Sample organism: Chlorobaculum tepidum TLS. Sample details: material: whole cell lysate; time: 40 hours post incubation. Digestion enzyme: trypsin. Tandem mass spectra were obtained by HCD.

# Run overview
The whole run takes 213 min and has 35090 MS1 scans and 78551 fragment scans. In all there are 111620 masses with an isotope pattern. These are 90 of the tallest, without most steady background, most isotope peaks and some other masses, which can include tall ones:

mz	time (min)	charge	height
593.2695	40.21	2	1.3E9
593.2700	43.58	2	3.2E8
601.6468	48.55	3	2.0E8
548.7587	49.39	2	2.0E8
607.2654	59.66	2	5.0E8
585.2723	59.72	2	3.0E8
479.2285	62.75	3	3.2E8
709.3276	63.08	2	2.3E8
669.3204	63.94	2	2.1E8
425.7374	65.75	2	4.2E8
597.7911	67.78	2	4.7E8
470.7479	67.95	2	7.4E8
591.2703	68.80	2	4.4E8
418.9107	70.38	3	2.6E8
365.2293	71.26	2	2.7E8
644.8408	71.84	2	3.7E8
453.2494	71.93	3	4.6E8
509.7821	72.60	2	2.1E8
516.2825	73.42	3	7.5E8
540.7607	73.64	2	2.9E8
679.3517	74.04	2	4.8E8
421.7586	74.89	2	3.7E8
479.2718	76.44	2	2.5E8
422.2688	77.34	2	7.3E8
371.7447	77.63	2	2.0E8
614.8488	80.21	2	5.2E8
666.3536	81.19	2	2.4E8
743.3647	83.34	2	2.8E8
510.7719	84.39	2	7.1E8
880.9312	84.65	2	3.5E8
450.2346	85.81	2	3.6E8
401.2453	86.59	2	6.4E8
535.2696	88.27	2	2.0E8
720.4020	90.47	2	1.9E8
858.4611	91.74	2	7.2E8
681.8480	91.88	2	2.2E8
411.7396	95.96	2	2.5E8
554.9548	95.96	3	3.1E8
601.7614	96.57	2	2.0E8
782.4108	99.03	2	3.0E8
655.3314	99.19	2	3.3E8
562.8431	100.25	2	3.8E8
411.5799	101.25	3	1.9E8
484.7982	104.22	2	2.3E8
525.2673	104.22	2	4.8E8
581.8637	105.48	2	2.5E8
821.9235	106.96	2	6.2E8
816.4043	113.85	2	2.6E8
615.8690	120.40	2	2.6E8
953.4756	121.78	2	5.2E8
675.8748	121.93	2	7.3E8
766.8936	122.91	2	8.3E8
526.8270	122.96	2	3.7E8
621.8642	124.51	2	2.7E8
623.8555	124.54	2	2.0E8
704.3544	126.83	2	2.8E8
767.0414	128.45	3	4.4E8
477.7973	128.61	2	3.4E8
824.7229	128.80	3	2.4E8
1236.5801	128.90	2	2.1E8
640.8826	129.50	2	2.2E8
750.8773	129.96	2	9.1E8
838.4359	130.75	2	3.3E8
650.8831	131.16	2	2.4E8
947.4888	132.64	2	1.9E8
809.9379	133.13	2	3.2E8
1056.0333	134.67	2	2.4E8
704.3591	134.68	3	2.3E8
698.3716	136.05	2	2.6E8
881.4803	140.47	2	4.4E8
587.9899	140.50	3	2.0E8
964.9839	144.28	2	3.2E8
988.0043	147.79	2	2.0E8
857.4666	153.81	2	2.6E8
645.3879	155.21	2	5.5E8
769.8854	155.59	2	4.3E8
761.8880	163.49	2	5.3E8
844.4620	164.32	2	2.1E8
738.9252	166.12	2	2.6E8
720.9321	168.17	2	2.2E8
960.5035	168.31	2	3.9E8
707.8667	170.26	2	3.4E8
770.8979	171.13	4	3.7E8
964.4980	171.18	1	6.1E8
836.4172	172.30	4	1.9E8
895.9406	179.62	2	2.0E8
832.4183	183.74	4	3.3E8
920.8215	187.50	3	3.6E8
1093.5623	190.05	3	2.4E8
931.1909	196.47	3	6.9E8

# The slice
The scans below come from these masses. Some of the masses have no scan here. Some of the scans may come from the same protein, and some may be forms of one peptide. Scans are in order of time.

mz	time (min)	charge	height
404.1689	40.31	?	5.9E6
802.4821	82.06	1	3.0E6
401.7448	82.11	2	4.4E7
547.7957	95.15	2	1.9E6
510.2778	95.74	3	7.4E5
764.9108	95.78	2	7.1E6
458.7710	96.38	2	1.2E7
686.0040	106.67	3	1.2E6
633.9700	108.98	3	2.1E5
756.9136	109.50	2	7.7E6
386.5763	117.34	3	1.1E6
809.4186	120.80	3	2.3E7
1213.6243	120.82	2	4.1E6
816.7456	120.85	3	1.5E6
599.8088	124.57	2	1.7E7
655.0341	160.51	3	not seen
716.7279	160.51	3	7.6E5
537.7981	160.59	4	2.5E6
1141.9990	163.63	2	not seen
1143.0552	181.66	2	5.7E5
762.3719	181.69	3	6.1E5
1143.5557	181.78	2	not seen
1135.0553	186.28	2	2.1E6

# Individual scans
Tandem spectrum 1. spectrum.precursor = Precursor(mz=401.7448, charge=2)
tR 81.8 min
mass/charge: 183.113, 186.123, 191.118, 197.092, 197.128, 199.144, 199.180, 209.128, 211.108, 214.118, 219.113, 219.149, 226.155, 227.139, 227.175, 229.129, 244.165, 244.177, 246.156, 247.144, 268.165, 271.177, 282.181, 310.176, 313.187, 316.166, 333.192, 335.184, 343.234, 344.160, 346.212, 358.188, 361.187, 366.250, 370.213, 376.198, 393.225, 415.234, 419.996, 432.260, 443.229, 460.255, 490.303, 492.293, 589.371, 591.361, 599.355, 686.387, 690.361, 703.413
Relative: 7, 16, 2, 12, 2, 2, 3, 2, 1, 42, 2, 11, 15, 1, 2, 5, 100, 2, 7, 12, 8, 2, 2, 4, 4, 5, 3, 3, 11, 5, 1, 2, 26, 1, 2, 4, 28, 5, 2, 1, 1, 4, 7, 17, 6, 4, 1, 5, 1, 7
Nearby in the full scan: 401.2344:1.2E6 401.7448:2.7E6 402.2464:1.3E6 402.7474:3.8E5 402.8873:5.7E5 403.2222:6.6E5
Matched peaks:
| m/z | ion |
|---|---|
| 244.165 | y2 |
| 343.234 | y3 |
| 490.303 | y4 |
| 589.371 | y5 |
| 703.413 | y6 |
| 214.118 | b2 |
| 313.187 | b3 |
| 460.255 | b4 |
| 226.155 | y2-18 |
| 227.139 | y2-17 |
| 686.387 | y6-17 |
| 197.092 | b2-17 |
| 443.229 | b4-17 |
| 186.123 | a2 |
| 432.260 | a4 |
| 197.128 | int VP |
| 219.149 | int VF-28 |
| 247.144 | int VF |
| 346.212 | int VFV |
| 361.187 | int NVF |
Match: VNVFVPK
Confidence: 0.99

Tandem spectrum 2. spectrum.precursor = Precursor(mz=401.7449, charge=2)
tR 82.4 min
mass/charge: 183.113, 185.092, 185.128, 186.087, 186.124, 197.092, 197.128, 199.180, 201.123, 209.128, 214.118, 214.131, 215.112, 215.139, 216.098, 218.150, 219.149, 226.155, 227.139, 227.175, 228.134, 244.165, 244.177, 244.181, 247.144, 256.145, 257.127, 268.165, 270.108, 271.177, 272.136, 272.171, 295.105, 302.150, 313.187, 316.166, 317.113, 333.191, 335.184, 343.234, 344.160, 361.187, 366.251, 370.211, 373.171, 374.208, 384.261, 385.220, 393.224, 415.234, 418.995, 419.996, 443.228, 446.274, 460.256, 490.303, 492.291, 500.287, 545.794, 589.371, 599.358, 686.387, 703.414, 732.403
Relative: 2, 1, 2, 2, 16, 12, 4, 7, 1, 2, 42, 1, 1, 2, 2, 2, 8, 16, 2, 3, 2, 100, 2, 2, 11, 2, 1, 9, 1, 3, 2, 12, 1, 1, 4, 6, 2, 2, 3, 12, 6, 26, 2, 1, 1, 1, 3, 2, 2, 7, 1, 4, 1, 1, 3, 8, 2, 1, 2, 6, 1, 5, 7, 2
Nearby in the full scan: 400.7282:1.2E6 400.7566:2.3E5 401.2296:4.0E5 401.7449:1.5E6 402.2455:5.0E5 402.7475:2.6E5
The same precursor as scan 1. The peaks in common include that scan's b2, b3, b4, y2, y3, y4, y5 and y6.
Matched peaks:
| m/z | ion |
|---|---|
| 244.165 | y2 |
| 343.234 | y3 |
| 490.303 | y4 |
| 589.371 | y5 |
| 703.414 | y6 |
| 214.118 | b2 |
| 313.187 | b3 |
| 460.256 | b4 |
| 226.155 | y2-18 |
| 227.139 | y2-17 |
| 686.387 | y6-17 |
| 197.092 | b2-17 |
| 443.228 | b4-17 |
| 186.124 | a2 |
| 197.128 | int VP |
| 219.149 | int VF-28 |
| 247.144 | int VF |
| 361.187 | int NVF |
Match: VNVFVPK
Confidence: 0.99

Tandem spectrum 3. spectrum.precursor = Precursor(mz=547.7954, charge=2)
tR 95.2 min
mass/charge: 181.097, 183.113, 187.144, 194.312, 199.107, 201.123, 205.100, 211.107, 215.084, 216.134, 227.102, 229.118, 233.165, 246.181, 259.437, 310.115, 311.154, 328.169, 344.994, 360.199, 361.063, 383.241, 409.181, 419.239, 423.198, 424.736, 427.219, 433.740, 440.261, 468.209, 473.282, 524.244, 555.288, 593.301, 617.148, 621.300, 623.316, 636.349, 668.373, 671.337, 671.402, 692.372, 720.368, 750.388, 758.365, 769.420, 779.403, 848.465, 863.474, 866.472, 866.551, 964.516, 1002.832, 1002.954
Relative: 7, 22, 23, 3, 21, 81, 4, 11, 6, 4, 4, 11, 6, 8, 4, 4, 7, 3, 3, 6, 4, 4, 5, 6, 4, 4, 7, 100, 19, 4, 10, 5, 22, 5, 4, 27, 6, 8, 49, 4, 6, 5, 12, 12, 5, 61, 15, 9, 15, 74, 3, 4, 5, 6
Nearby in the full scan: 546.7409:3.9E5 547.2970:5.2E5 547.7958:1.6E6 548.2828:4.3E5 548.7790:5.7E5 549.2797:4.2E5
Matched peaks:
| m/z | ion |
|---|---|
| 246.181 | y2 |
| 383.241 | y3 |
| 440.261 | y4 |
| 555.288 | y5 |
| 668.373 | y6 |
| 769.420 | y7 |
| 866.472 | y8 |
| 433.740 | y8^2 |
| 229.118 | b2 |
| 427.219 | b4 |
| 848.465 | y8-18 |
| 424.736 | y8-18^2 |
| 211.107 | b2-18 |
| 201.123 | a2 |
| 181.097 | int PT-18 |
| 199.107 | int PT |
| 310.115 | int DGH |
| 409.181 | int DGHV |
| 423.198 | int LDGH |
| 621.300 | int PTLDGH |
Match: EVPTLDGHVK
Confidence: 0.99

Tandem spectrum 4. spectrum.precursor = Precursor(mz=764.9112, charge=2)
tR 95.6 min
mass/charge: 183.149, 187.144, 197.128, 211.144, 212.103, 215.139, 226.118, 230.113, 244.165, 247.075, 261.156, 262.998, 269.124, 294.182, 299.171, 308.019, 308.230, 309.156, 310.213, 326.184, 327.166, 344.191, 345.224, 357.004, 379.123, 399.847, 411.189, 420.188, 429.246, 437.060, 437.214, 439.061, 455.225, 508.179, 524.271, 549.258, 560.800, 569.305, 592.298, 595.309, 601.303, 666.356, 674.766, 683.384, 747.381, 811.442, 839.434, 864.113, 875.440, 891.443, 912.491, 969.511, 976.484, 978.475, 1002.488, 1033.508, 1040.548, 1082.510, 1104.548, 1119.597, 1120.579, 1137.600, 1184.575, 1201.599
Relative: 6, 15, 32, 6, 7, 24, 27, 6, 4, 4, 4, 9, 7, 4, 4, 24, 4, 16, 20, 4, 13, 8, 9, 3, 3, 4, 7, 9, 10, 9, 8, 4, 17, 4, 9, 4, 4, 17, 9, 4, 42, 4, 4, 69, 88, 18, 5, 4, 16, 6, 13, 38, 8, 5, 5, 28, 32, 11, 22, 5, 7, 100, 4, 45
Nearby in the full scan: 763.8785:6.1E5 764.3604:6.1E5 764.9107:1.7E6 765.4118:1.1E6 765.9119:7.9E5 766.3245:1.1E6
Matched peaks:
| m/z | ion |
|---|---|
| 747.381 | y6 |
| 875.440 | y7 |
| 976.484 | y8 |
| 1033.508 | y9 |
| 1104.548 | y10 |
| 1201.599 | y11 |
| 601.303 | y11^2 |
| 215.139 | b2 |
| 683.384 | y6-64 |
| 811.442 | y7-64 |
| 912.491 | y8-64 |
| 969.511 | y9-64 |
| 1040.548 | y10-64 |
| 1137.600 | y11-64 |
| 1184.575 | y11-17 |
| 569.305 | y11-64^2 |
| 592.298 | y11-18^2 |
| 197.128 | b2-18 |
| 310.213 | b3-18 |
| 187.144 | a2 |
| 212.103 | int AGT-18 |
| 226.118 | int PAG |
| 230.113 | int AGT |
| 309.156 | int TQP-18 |
| 327.166 | int TQP |
| 455.225 | int PAGTQ |
Match: LTIPAGTQPNTM(ox)LR
Confidence: 0.99

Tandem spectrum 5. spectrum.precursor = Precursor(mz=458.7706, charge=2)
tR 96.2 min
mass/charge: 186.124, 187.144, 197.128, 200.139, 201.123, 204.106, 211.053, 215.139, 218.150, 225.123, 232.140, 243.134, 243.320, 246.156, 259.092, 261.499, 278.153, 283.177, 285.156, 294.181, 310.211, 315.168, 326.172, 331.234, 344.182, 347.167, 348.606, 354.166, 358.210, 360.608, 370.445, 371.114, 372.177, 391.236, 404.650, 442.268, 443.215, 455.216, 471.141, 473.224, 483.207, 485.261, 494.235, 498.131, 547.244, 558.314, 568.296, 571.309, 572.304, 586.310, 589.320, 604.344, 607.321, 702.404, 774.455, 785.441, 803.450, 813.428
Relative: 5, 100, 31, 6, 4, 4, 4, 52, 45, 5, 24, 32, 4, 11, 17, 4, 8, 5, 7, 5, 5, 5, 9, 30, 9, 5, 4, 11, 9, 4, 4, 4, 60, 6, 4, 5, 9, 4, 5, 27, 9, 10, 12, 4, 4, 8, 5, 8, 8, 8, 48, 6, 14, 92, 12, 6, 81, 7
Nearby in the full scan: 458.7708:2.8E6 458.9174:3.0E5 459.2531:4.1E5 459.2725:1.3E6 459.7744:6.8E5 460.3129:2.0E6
Matched peaks:
| m/z | ion |
|---|---|
| 218.150 | y2 |
| 331.234 | y3 |
| 589.320 | y5 |
| 702.404 | y6 |
| 803.450 | y7 |
| 215.139 | b2 |
| 586.310 | b5 |
| 200.139 | y2-18 |
| 201.123 | y2-17 |
| 442.268 | y4-18 |
| 571.309 | y5-18 |
| 785.441 | y7-18 |
| 197.128 | b2-18 |
| 310.211 | b3-18 |
| 568.296 | b5-18 |
| 187.144 | a2 |
| 558.314 | a5 |
| 225.123 | int LE-18 |
| 243.134 | int LE |
| 259.092 | int EE |
| 326.172 | int TLE-18 |
| 344.182 | int TLE |
| 354.166 | int LEE-18 |
| 372.177 | int LEE |
| 443.215 | int EEIA |
| 473.224 | int TLEE |
| 485.261 | int LEEI |
Match: LTLEEIAK
Confidence: 0.99
Probable co-eluting peptide: NSLKEPVIFDGR [z=3] - y2 232.140, b3 315.168, y3 347.167, y4 494.235, b5 572.304, y5 607.321

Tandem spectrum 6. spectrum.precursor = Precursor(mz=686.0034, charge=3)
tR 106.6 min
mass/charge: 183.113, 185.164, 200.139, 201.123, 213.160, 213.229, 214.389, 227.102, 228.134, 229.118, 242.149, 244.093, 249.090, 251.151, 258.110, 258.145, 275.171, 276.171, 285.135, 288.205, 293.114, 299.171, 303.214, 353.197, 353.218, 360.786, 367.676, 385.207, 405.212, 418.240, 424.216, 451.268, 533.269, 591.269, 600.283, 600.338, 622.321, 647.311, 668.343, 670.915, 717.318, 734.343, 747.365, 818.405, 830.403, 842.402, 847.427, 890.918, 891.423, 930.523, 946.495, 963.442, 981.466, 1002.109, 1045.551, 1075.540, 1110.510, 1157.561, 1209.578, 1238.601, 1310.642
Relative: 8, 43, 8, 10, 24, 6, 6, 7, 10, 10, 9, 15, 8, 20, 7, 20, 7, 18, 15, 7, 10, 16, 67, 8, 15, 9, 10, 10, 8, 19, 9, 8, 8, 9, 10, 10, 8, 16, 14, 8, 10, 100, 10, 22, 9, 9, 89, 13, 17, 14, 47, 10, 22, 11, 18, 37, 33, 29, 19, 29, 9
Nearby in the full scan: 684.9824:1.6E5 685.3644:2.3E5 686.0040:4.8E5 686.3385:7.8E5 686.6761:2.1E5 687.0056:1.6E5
Matched peaks:
| m/z | ion |
|---|---|
| 303.214 | y2 |
| 418.240 | y3 |
| 533.269 | y4 |
| 647.311 | y5 |
| 734.343 | y6 |
| 367.676 | y6^2 |
| 847.427 | y7 |
| 424.216 | y7^2 |
| 946.495 | y8 |
| 1075.540 | y9 |
| 1238.601 | y10 |
| 890.918 | y15^2 |
| 276.171 | b2 |
| 405.212 | b3 |
| 747.365 | b6 |
| 818.405 | b7 |
| 981.466 | b8 |
| 1110.510 | b9 |
| 1209.578 | b10 |
| 717.318 | y6-17 |
| 830.403 | y7-17 |
| 183.113 | int LS-18 |
| 185.164 | int VL-28 |
| 201.123 | int LS |
| 213.160 | int VL |
| 229.118 | int EV |
| 244.093 | int NE |
| 258.145 | int KE |
| 293.114 | int YE |
| 891.423 | y15^2+i |
Match: FKEVNEAYEVLSNDDKR
Confidence: 0.99

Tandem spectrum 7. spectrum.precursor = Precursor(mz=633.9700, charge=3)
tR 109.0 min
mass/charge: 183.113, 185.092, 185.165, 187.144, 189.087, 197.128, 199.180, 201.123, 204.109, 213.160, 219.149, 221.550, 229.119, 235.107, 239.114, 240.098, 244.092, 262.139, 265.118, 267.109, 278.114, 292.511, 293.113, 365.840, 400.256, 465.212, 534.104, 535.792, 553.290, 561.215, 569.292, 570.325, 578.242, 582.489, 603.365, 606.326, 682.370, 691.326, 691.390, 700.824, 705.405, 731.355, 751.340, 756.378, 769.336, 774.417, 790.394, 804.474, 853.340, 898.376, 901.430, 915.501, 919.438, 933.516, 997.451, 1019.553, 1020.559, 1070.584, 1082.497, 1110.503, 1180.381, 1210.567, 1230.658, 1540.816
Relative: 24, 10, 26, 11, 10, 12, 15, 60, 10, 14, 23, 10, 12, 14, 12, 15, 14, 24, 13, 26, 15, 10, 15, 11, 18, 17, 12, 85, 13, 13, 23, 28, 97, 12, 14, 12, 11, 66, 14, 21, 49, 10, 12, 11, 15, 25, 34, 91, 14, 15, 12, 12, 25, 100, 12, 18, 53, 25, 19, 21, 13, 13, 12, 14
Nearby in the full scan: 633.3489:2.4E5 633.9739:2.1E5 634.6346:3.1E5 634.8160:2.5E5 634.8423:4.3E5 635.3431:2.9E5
Against scan 6, the neutral mass is about 156.10 Da lighter. The peaks in common include that scan's b9. Moved by the same mass: that scan's y3 to 262.139 (y2 here), y6 to 578.242 (y5 here), y7 to 691.326 (y6 here), y8 to 790.394 (y7 here), y9 to 919.438 (y8 here).
Matched peaks:
| m/z | ion |
|---|---|
| 262.139 | y2 |
| 189.087 | y3^2 |
| 578.242 | y5 |
| 691.326 | y6 |
| 790.394 | y7 |
| 919.438 | y8 |
| 1082.497 | y9 |
| 1110.503 | b9 |
| 561.215 | y5-17 |
| 901.430 | y8-18 |
Match: FKEVNEAYEVLSNDDK
Confidence: 0.90

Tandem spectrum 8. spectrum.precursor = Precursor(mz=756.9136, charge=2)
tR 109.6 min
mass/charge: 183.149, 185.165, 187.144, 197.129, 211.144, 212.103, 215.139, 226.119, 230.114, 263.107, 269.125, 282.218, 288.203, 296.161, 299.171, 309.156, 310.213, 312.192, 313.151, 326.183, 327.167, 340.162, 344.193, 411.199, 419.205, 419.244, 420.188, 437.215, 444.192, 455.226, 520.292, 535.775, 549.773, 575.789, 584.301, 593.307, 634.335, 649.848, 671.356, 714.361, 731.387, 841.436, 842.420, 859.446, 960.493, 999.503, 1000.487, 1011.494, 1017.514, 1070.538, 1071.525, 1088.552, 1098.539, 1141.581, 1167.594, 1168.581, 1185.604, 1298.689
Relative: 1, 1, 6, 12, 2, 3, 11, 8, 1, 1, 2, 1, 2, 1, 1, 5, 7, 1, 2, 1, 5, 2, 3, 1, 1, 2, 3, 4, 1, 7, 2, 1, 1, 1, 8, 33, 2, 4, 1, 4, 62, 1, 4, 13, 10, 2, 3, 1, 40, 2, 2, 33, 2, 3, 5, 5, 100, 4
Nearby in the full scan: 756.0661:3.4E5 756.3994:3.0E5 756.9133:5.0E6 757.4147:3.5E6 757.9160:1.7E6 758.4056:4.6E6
Relative to scan 4, the neutral mass is about 16.00 Da lighter. The peaks in common include scan 4's b2. Moved by the same mass: that scan's y6 to 731.387, y7 to 859.446, y8 to 960.493, y9 to 1017.514, y10 to 1088.552.
Matched peaks:
| m/z | ion |
|---|---|
| 288.203 | y2 |
| 419.244 | y3 |
| 520.292 | y4 |
| 634.335 | y5 |
| 731.387 | y6 |
| 859.446 | y7 |
| 960.493 | y8 |
| 1017.514 | y9 |
| 1088.552 | y10 |
| 1185.604 | y11 |
| 593.307 | y11^2 |
| 1298.689 | y12 |
| 649.848 | y12^2 |
| 215.139 | b2 |
| 714.361 | y6-17 |
| 841.436 | y7-18 |
| 842.420 | y7-17 |
| 999.503 | y9-18 |
| 1000.487 | y9-17 |
| 1070.538 | y10-18 |
| 1071.525 | y10-17 |
| 535.775 | y10-18^2 |
| 1167.594 | y11-18 |
| 1168.581 | y11-17 |
| 584.301 | y11-18^2 |
| 197.129 | b2-18 |
| 310.213 | b3-18 |
| 187.144 | a2 |
| 183.149 | int IP-28 |
| 211.144 | int IP |
| 212.103 | int PN |
| 226.119 | int QP |
| 230.114 | int TQ |
| 309.156 | int TQP-18 |
| 312.192 | int TIP |
| 313.151 | int PNT |
| 327.167 | int TQP |
| 340.162 | int QPN |
| 444.192 | int PNTM |
| 455.226 | int PAGTQ |
Match: LTIPAGTQPNTMLR
Confidence: 0.99

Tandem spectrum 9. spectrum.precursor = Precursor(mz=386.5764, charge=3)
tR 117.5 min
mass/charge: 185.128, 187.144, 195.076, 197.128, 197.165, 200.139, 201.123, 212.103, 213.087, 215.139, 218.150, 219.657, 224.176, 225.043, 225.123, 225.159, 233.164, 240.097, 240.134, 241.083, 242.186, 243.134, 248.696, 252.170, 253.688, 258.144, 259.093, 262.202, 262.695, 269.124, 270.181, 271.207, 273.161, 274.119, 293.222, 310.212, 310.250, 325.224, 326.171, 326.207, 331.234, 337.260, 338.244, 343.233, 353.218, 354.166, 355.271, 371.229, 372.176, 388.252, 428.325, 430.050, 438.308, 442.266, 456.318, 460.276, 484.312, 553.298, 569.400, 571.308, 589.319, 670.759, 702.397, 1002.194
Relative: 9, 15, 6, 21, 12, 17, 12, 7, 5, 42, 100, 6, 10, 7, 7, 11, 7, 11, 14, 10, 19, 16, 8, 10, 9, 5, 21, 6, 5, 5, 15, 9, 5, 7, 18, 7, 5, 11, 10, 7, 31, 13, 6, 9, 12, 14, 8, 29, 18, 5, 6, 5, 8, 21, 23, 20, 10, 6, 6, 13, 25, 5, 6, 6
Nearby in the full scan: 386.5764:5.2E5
Compared with scan 5, the neutral mass is about 241.18 Da heavier. The peaks in common include scan 5's y2, y3, y5 and y6. Moved by the same mass: scan 5's b2 to 456.318 (b4 here).
Matched peaks:
| m/z | ion |
|---|---|
| 218.150 | y2 |
| 331.234 | y3 |
| 460.276 | y4 |
| 589.319 | y5 |
| 702.397 | y6 |
| 242.186 | b2 |
| 355.271 | b3 |
| 456.318 | b4 |
| 569.400 | b5 |
| 200.139 | y2-18 |
| 201.123 | y2-17 |
| 442.266 | y4-18 |
| 571.308 | y5-18 |
| 224.176 | b2-18 |
| 225.159 | b2-17 |
| 337.260 | b3-18 |
| 338.244 | b3-17 |
| 438.308 | b4-18 |
| 219.657 | b4-18^2 |
| 428.325 | a4 |
| 185.128 | int IA |
| 187.144 | int LT-28 |
| 197.128 | int LT-18 |
| 215.139 | int LT |
| 225.123 | int LE-18 |
| 241.083 | int EE-18 |
| 243.134 | int LE |
| 259.093 | int EE |
| 325.224 | int KLT-18 |
| 343.233 | int KLT |
| 354.166 | int LEE-18 |
| 372.176 | int LEE |
Match: LKLTLEEIAK
Confidence: 0.99

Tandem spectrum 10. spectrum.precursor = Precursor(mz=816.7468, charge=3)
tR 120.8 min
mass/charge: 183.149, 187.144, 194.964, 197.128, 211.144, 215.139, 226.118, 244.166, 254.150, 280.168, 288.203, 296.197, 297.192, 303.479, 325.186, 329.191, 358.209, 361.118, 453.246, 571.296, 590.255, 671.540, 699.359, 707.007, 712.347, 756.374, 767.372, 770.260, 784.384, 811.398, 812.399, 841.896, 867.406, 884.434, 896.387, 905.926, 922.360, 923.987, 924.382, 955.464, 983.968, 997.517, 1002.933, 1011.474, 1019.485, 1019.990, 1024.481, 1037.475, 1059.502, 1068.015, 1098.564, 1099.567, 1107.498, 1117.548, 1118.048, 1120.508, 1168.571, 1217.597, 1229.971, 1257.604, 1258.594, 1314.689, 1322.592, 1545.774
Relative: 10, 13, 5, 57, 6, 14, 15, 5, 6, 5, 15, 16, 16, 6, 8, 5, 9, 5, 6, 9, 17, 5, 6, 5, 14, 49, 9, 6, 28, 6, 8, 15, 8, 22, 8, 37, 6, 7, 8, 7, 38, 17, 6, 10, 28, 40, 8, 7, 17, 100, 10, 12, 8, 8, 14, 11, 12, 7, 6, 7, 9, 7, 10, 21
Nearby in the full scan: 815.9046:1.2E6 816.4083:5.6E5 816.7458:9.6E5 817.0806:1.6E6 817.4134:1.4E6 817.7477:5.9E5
Matched peaks:
| m/z | ion |
|---|---|
| 329.191 | y3 |
| 571.296 | y6 |
| 699.359 | y7 |
| 756.374 | y8 |
| 884.434 | y9 |
| 997.517 | y10 |
| 1098.564 | y11 |
| 1545.774 | y15 |
| 841.896 | y16^2 |
| 905.926 | y17^2 |
| 955.464 | y18^2 |
| 983.968 | y19^2 |
| 1019.485 | y20^2 |
| 1068.015 | y21^2 |
| 712.347 | y21^3 |
| 1117.548 | y22^2 |
| 215.139 | b2 |
| 867.406 | y9-17 |
| 1059.502 | y21-17^2 |
| 197.128 | b2-18 |
| 296.197 | b3-18 |
| 187.144 | a2 |
| 226.118 | int PAG |
| 325.186 | int VPAG |
| 453.246 | int PAGVQ |
| 590.255 | int PAGVQD(na) |
| 1019.990 | y20^2+i |
| 1099.567 | y11+i |
| 1118.048 | y22^2+i |
Match: ITVPAGVQDGNYLTLQGQGNAGPR, carrying a sodium ion in place of a proton (+21.982 Da) at an undetermined site
Confidence: 0.90

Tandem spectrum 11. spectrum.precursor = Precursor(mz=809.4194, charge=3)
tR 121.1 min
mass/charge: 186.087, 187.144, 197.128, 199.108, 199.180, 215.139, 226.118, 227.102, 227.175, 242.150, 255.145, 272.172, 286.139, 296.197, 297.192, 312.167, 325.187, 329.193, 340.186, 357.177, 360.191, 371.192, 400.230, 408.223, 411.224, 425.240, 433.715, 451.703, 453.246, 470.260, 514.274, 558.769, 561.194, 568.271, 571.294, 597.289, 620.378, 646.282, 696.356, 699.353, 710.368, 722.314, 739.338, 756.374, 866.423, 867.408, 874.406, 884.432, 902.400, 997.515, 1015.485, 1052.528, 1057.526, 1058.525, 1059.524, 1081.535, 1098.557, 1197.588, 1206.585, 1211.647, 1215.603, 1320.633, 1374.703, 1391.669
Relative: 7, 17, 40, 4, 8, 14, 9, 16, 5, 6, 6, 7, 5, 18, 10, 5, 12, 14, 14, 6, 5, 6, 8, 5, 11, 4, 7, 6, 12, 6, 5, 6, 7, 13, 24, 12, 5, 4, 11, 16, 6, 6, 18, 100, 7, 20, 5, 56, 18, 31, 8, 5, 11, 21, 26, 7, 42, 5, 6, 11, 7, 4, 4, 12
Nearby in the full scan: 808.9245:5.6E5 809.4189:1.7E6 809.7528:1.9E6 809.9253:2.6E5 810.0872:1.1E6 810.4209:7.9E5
Against scan 10, the neutral mass is about 21.98 Da lighter. Recurring here: scan 10's b2, y3, y6, y7, y8, y9, y10 and y11.
Matched peaks:
| m/z | ion |
|---|---|
| 272.172 | y2 |
| 329.193 | y3 |
| 400.230 | y4 |
| 514.274 | y5 |
| 571.294 | y6 |
| 699.353 | y7 |
| 756.374 | y8 |
| 884.432 | y9 |
| 997.515 | y10 |
| 1098.557 | y11 |
| 1211.647 | y12 |
| 1374.703 | y13 |
| 215.139 | b2 |
| 1052.528 | b11 |
| 1215.603 | b12 |
| 255.145 | y2-17 |
| 312.167 | y3-17 |
| 867.408 | y9-17 |
| 1081.535 | y11-17 |
| 197.128 | b2-18 |
| 296.197 | b3-18 |
| 620.378 | b7-18 |
| 1197.588 | b12-18 |
| 187.144 | a2 |
| 186.087 | int QG |
| 226.118 | int PAG |
| 242.150 | int LQ |
| 325.187 | int VPAG |
| 453.246 | int PAGVQ |
| 568.271 | int PAGVQD |
Match: ITVPAGVQDGNYLTLQGQGNAGPR
Confidence: 0.99

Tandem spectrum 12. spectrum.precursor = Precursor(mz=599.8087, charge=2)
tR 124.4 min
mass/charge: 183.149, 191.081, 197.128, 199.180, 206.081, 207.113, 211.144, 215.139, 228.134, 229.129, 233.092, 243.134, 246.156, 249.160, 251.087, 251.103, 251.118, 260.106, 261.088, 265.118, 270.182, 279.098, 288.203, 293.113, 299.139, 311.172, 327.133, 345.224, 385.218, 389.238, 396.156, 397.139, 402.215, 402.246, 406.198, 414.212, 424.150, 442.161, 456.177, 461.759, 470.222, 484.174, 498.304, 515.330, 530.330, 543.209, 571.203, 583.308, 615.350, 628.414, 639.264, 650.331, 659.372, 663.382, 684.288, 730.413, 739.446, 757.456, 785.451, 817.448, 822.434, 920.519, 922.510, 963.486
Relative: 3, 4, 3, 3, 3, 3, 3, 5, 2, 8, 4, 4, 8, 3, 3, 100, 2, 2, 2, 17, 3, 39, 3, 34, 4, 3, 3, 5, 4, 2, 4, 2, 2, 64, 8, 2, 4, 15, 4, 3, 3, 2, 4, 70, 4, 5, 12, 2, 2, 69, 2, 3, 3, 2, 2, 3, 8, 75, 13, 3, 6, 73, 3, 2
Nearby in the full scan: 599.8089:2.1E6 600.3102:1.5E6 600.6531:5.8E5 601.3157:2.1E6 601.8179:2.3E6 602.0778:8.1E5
Matched peaks:
| m/z | ion |
|---|---|
| 246.156 | y2 |
| 345.224 | y3 |
| 402.246 | y4 |
| 515.330 | y5 |
| 628.414 | y6 |
| 757.456 | y7 |
| 920.519 | y8 |
| 279.098 | b2 |
| 442.161 | b3 |
| 571.203 | b4 |
| 684.288 | b5 |
| 229.129 | y2-17 |
| 385.218 | y4-17 |
| 498.304 | y5-17 |
| 739.446 | y7-18 |
| 261.088 | b2-18 |
| 424.150 | b3-18 |
| 251.103 | a2 |
| 543.209 | a4 |
| 215.139 | int EI-28 |
| 228.134 | int GVA |
| 243.134 | int EI |
| 265.118 | int YE-28 |
| 270.182 | int LGV |
| 293.113 | int YE |
| 299.139 | int YY-28 |
| 327.133 | int YY |
| 406.198 | int YEI |
| 456.177 | int YYE |
Match: DYYEILGVAR
Confidence: 0.99

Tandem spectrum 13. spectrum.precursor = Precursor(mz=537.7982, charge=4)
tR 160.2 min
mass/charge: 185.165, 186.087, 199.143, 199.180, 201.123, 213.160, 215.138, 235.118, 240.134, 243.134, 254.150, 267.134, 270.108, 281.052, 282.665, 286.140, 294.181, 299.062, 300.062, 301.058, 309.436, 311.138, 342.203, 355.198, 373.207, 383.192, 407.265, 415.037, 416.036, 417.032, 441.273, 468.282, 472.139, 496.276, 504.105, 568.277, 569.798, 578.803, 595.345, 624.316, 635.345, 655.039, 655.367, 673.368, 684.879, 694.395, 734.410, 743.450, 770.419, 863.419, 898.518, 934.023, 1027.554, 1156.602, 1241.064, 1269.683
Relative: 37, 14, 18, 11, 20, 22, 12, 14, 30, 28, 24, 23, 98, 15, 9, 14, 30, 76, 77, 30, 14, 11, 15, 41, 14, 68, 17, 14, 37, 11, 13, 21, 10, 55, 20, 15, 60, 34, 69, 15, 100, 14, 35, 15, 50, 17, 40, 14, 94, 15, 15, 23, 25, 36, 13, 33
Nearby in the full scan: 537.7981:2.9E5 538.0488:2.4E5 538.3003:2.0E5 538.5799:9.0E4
Matched peaks:
| m/z | ion |
|---|---|
| 294.181 | y2 |
| 407.265 | y3 |
| 673.368 | y5 |
| 770.419 | y6 |
| 898.518 | y7 |
| 1027.554 | y8 |
| 1156.602 | y9 |
| 578.803 | y9^2 |
| 1269.683 | y10 |
| 635.345 | y10^2 |
| 684.879 | y11^2 |
| 734.410 | y12^2 |
| 655.039 | y17^3 |
| 186.087 | b3 |
| 568.277 | b7 |
| 569.798 | y9-18^2 |
| 270.108 | int PGD |
| 286.140 | int GDL |
| 342.203 | int DLI |
| 355.198 | int EKP |
| 383.192 | int PGDL |
| 441.273 | int DLIV |
| 496.276 | int PGDLI |
| 595.345 | int PGDLIV |
| 624.316 | int PHELF |
Match: GGAPGDLIVVIEEKPHELFK
Confidence: 0.99

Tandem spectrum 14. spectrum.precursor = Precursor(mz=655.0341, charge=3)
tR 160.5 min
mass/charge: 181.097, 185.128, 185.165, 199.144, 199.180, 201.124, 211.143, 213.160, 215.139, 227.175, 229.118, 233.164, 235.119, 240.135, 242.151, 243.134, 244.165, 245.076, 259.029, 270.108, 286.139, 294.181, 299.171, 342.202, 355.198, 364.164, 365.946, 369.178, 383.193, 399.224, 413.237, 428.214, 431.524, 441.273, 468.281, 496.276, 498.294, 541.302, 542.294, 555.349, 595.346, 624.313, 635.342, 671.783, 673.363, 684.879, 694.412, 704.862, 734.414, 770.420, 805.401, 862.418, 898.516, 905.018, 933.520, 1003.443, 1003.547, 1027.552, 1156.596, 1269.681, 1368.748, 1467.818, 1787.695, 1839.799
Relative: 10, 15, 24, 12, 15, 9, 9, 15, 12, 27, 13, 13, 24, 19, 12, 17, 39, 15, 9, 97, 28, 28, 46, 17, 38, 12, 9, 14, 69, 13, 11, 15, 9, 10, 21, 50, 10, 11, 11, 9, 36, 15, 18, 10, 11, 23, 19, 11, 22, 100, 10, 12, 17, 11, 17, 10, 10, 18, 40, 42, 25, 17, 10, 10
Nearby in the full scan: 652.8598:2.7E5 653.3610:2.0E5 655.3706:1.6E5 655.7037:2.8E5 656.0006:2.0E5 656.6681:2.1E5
Relative to scan 13, this peptide measures about 185.08 Da lighter. The peaks in common include that scan's y6, y7, y8, y9, y10, y10^2, y11^2 and y12^2. Moved by the same mass: scan 13's b7 to 383.193 (b4 here).
Matched peaks:
| m/z | ion |
|---|---|
| 294.181 | y2 |
| 673.363 | y5 |
| 770.420 | y6 |
| 898.516 | y7 |
| 1027.552 | y8 |
| 1156.596 | y9 |
| 1269.681 | y10 |
| 635.342 | y10^2 |
| 1368.748 | y11 |
| 684.879 | y11^2 |
| 1467.818 | y12 |
| 734.414 | y12^2 |
| 905.018 | y15^2 |
| 933.520 | y16^2 |
| 270.108 | b3 |
| 383.193 | b4 |
| 496.276 | b5 |
| 595.346 | b6 |
| 694.412 | b7 |
| 355.198 | a4 |
| 468.281 | a5 |
| 185.165 | int IV-28 |
| 199.144 | int VV |
| 199.180 | int LI-28 |
| 201.124 | int DL-28 |
| 213.160 | int IV |
| 215.139 | int IE-28 |
| 227.175 | int LI |
| 229.118 | int DL |
| 235.119 | int PH |
| 243.134 | int IE |
| 286.139 | int GDL |
| 342.202 | int DLI |
| 364.164 | int PHE |
| 399.224 | int GDLI |
| 441.273 | int DLIV |
| 624.313 | int PHELF |
Match: PGDLIVVIEEKPHELFK
Confidence: 0.99

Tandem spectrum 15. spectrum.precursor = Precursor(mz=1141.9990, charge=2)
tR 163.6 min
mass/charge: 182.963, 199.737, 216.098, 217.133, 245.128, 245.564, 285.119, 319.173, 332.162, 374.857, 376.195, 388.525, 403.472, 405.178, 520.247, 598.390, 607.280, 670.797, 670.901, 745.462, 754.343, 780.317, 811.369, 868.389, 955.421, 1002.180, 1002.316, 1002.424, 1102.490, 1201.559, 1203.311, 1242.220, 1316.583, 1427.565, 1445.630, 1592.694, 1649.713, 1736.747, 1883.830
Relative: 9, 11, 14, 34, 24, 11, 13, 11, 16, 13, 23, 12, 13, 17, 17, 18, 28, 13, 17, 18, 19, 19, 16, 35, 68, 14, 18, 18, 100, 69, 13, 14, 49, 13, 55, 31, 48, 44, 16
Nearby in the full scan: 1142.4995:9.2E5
Matched peaks:
| m/z | ion |
|---|---|
| 319.173 | y3 |
| 376.195 | y4 |
| 520.247 | y6 |
| 607.280 | y7 |
| 754.343 | y8 |
| 811.369 | y9 |
| 868.389 | y10 |
| 955.421 | y11 |
| 1102.490 | y12 |
| 1201.559 | y13 |
| 1316.583 | y14 |
| 1445.630 | y15 |
| 1592.694 | y16 |
| 1649.713 | y17 |
| 1736.747 | y18 |
| 1883.830 | y19 |
| 216.098 | b3 |
| 285.119 | b4-18 |
| 217.133 | int PF-28 |
| 245.128 | int PF |
| 332.162 | int SPF |
Match: TGGSPFSGFEDVFSGGFSGSGSGR
Confidence: 0.99

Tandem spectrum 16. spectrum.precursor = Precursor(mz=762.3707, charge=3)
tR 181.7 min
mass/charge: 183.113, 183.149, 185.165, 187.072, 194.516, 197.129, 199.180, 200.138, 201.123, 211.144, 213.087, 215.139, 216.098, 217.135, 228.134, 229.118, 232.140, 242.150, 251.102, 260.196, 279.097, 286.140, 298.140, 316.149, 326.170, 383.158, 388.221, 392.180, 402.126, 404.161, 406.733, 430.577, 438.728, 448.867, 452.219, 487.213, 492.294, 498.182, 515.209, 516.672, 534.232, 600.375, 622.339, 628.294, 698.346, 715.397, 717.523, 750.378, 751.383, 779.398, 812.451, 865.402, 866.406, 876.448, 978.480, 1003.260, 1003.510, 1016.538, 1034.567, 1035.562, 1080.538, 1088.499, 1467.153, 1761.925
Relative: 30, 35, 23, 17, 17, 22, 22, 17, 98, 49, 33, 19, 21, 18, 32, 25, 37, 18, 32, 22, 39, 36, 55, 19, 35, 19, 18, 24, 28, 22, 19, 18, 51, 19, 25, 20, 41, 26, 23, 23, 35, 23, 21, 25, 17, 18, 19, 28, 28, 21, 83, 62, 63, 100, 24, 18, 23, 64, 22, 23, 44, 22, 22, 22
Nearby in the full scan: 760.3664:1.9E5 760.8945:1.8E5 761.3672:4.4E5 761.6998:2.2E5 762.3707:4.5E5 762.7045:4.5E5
Matched peaks:
| m/z | ion |
|---|---|
| 452.219 | y4 |
| 779.398 | y7 |
| 876.448 | y8 |
| 438.728 | y8^2 |
| 1080.538 | y10 |
| 402.126 | b4 |
| 515.209 | b5 |
| 628.294 | b6 |
| 388.221 | y4-64 |
| 600.375 | y6-64 |
| 715.397 | y7-64 |
| 812.451 | y8-64 |
| 1016.538 | y10-64 |
| 498.182 | b5-17 |
| 1088.499 | b10-18 |
| 487.213 | a5 |
Match: NGDDIIYDLSVGFPDLVM(ox)GTK
Confidence: 0.90
Probable co-eluting peptide: DGLVGNLLDDYEIDEEFLGR [z=3] - y2 232.140, b3 286.140, y4 492.294, y6 750.378, y7 865.402

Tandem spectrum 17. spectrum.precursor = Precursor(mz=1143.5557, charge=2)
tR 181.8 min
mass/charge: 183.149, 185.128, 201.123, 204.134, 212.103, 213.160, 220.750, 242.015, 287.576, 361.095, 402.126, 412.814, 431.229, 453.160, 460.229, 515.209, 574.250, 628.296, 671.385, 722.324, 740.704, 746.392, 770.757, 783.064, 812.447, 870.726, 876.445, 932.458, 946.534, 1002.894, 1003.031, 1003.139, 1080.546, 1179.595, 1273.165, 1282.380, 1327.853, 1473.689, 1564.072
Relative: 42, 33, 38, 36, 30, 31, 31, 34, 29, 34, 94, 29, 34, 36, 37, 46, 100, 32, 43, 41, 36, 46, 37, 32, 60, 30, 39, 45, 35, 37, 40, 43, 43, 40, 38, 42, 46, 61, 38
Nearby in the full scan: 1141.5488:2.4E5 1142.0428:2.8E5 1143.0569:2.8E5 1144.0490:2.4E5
Matched peaks:
| m/z | ion |
|---|---|
| 876.445 | y8 |
| 1080.546 | y10 |
| 1179.595 | y11 |
| 402.126 | b4 |
| 515.209 | b5 |
| 628.296 | b6 |
| 812.447 | y8-64 |
Match: NGDDIIYDLSVGFPDLVM(ox)GTK selected as M+1
Confidence: 0.90

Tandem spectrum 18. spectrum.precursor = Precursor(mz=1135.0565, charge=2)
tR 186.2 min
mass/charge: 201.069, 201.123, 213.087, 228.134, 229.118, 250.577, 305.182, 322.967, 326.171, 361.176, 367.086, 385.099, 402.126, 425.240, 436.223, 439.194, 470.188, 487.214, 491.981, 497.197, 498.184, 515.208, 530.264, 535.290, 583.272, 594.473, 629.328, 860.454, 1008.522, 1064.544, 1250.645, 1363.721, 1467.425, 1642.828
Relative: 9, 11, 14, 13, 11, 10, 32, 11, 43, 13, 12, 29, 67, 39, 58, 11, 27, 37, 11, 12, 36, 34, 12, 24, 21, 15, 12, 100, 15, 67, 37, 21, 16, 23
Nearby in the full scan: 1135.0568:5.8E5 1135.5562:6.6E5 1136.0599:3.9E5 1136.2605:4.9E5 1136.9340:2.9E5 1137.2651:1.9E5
Compared with scan 16, the neutral mass is about 15.99 Da lighter. Shared peaks include scan 16's b4 and b5. Moved by the same mass: scan 16's y4 to 436.223, y8 to 860.454, y10 to 1064.544.
Matched peaks:
| m/z | ion |
|---|---|
| 305.182 | y3 |
| 436.223 | y4 |
| 535.290 | y5 |
| 860.454 | y8 |
| 1064.544 | y10 |
| 1250.645 | y12 |
| 1363.721 | y13 |
| 402.126 | b4 |
| 515.208 | b5 |
| 385.099 | b4-17 |
| 497.197 | b5-18 |
| 498.184 | b5-17 |
| 487.214 | a5 |
| 201.123 | int LS |
| 213.087 | int PD |
| 229.118 | int DI |
| 326.171 | int PDL |
| 425.240 | int PDLV |
Match: NGDDIIYDLSVGFPDLVMGTK
Confidence: 0.90

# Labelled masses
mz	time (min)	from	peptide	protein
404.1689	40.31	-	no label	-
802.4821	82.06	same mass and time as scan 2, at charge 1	VNVFVPK	dnaJ
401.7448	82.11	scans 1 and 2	VNVFVPK	dnaJ
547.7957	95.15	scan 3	EVPTLDGHVK	dnaJ
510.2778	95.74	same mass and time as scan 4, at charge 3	LTIPAGTQPNTM(ox)LR	dnaJ
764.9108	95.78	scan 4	LTIPAGTQPNTM(ox)LR	dnaJ
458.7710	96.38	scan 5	LTLEEIAK	dnaJ
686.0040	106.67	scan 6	FKEVNEAYEVLSNDDKR	dnaJ
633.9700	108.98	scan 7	FKEVNEAYEVLSNDDK	dnaJ
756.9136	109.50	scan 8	LTIPAGTQPNTMLR	dnaJ
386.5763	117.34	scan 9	LKLTLEEIAK	dnaJ
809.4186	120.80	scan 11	ITVPAGVQDGNYLTLQGQGNAGPR	dnaJ
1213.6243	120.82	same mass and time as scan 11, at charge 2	ITVPAGVQDGNYLTLQGQGNAGPR	dnaJ
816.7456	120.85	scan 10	ITVPAGVQDGNYLTLQGQGNAGPR and a sodium ion in place of a proton (+21.982 Da), position not fixed by the fragments	dnaJ
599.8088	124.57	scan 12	DYYEILGVAR	dnaJ
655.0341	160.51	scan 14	PGDLIVVIEEKPHELFK	dnaJ
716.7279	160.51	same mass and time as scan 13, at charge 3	GGAPGDLIVVIEEKPHELFK	dnaJ
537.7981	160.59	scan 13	GGAPGDLIVVIEEKPHELFK	dnaJ
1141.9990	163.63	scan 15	TGGSPFSGFEDVFSGGFSGSGSGR	dnaJ
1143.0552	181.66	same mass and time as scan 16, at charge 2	NGDDIIYDLSVGFPDLVM(ox)GTK	dnaJ
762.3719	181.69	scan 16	NGDDIIYDLSVGFPDLVM(ox)GTK	dnaJ
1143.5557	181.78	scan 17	NGDDIIYDLSVGFPDLVM(ox)GTK selected as M+1	dnaJ
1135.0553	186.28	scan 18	NGDDIIYDLSVGFPDLVMGTK	dnaJ

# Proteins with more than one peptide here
- Scans 1, 2, 3, 4, 5, 6, 7, 8, 9, 10, 11, 12, 13, 14, 15, 16, 17 and 18: 13 peptides of Chaperone protein DnaJ (dnaJ, Q8KCD8). These scans cover residues 4-13, 46-62, 111-134, 149-158, 245-288, 290-310, 312-335 and 356-362 of its 403 residues.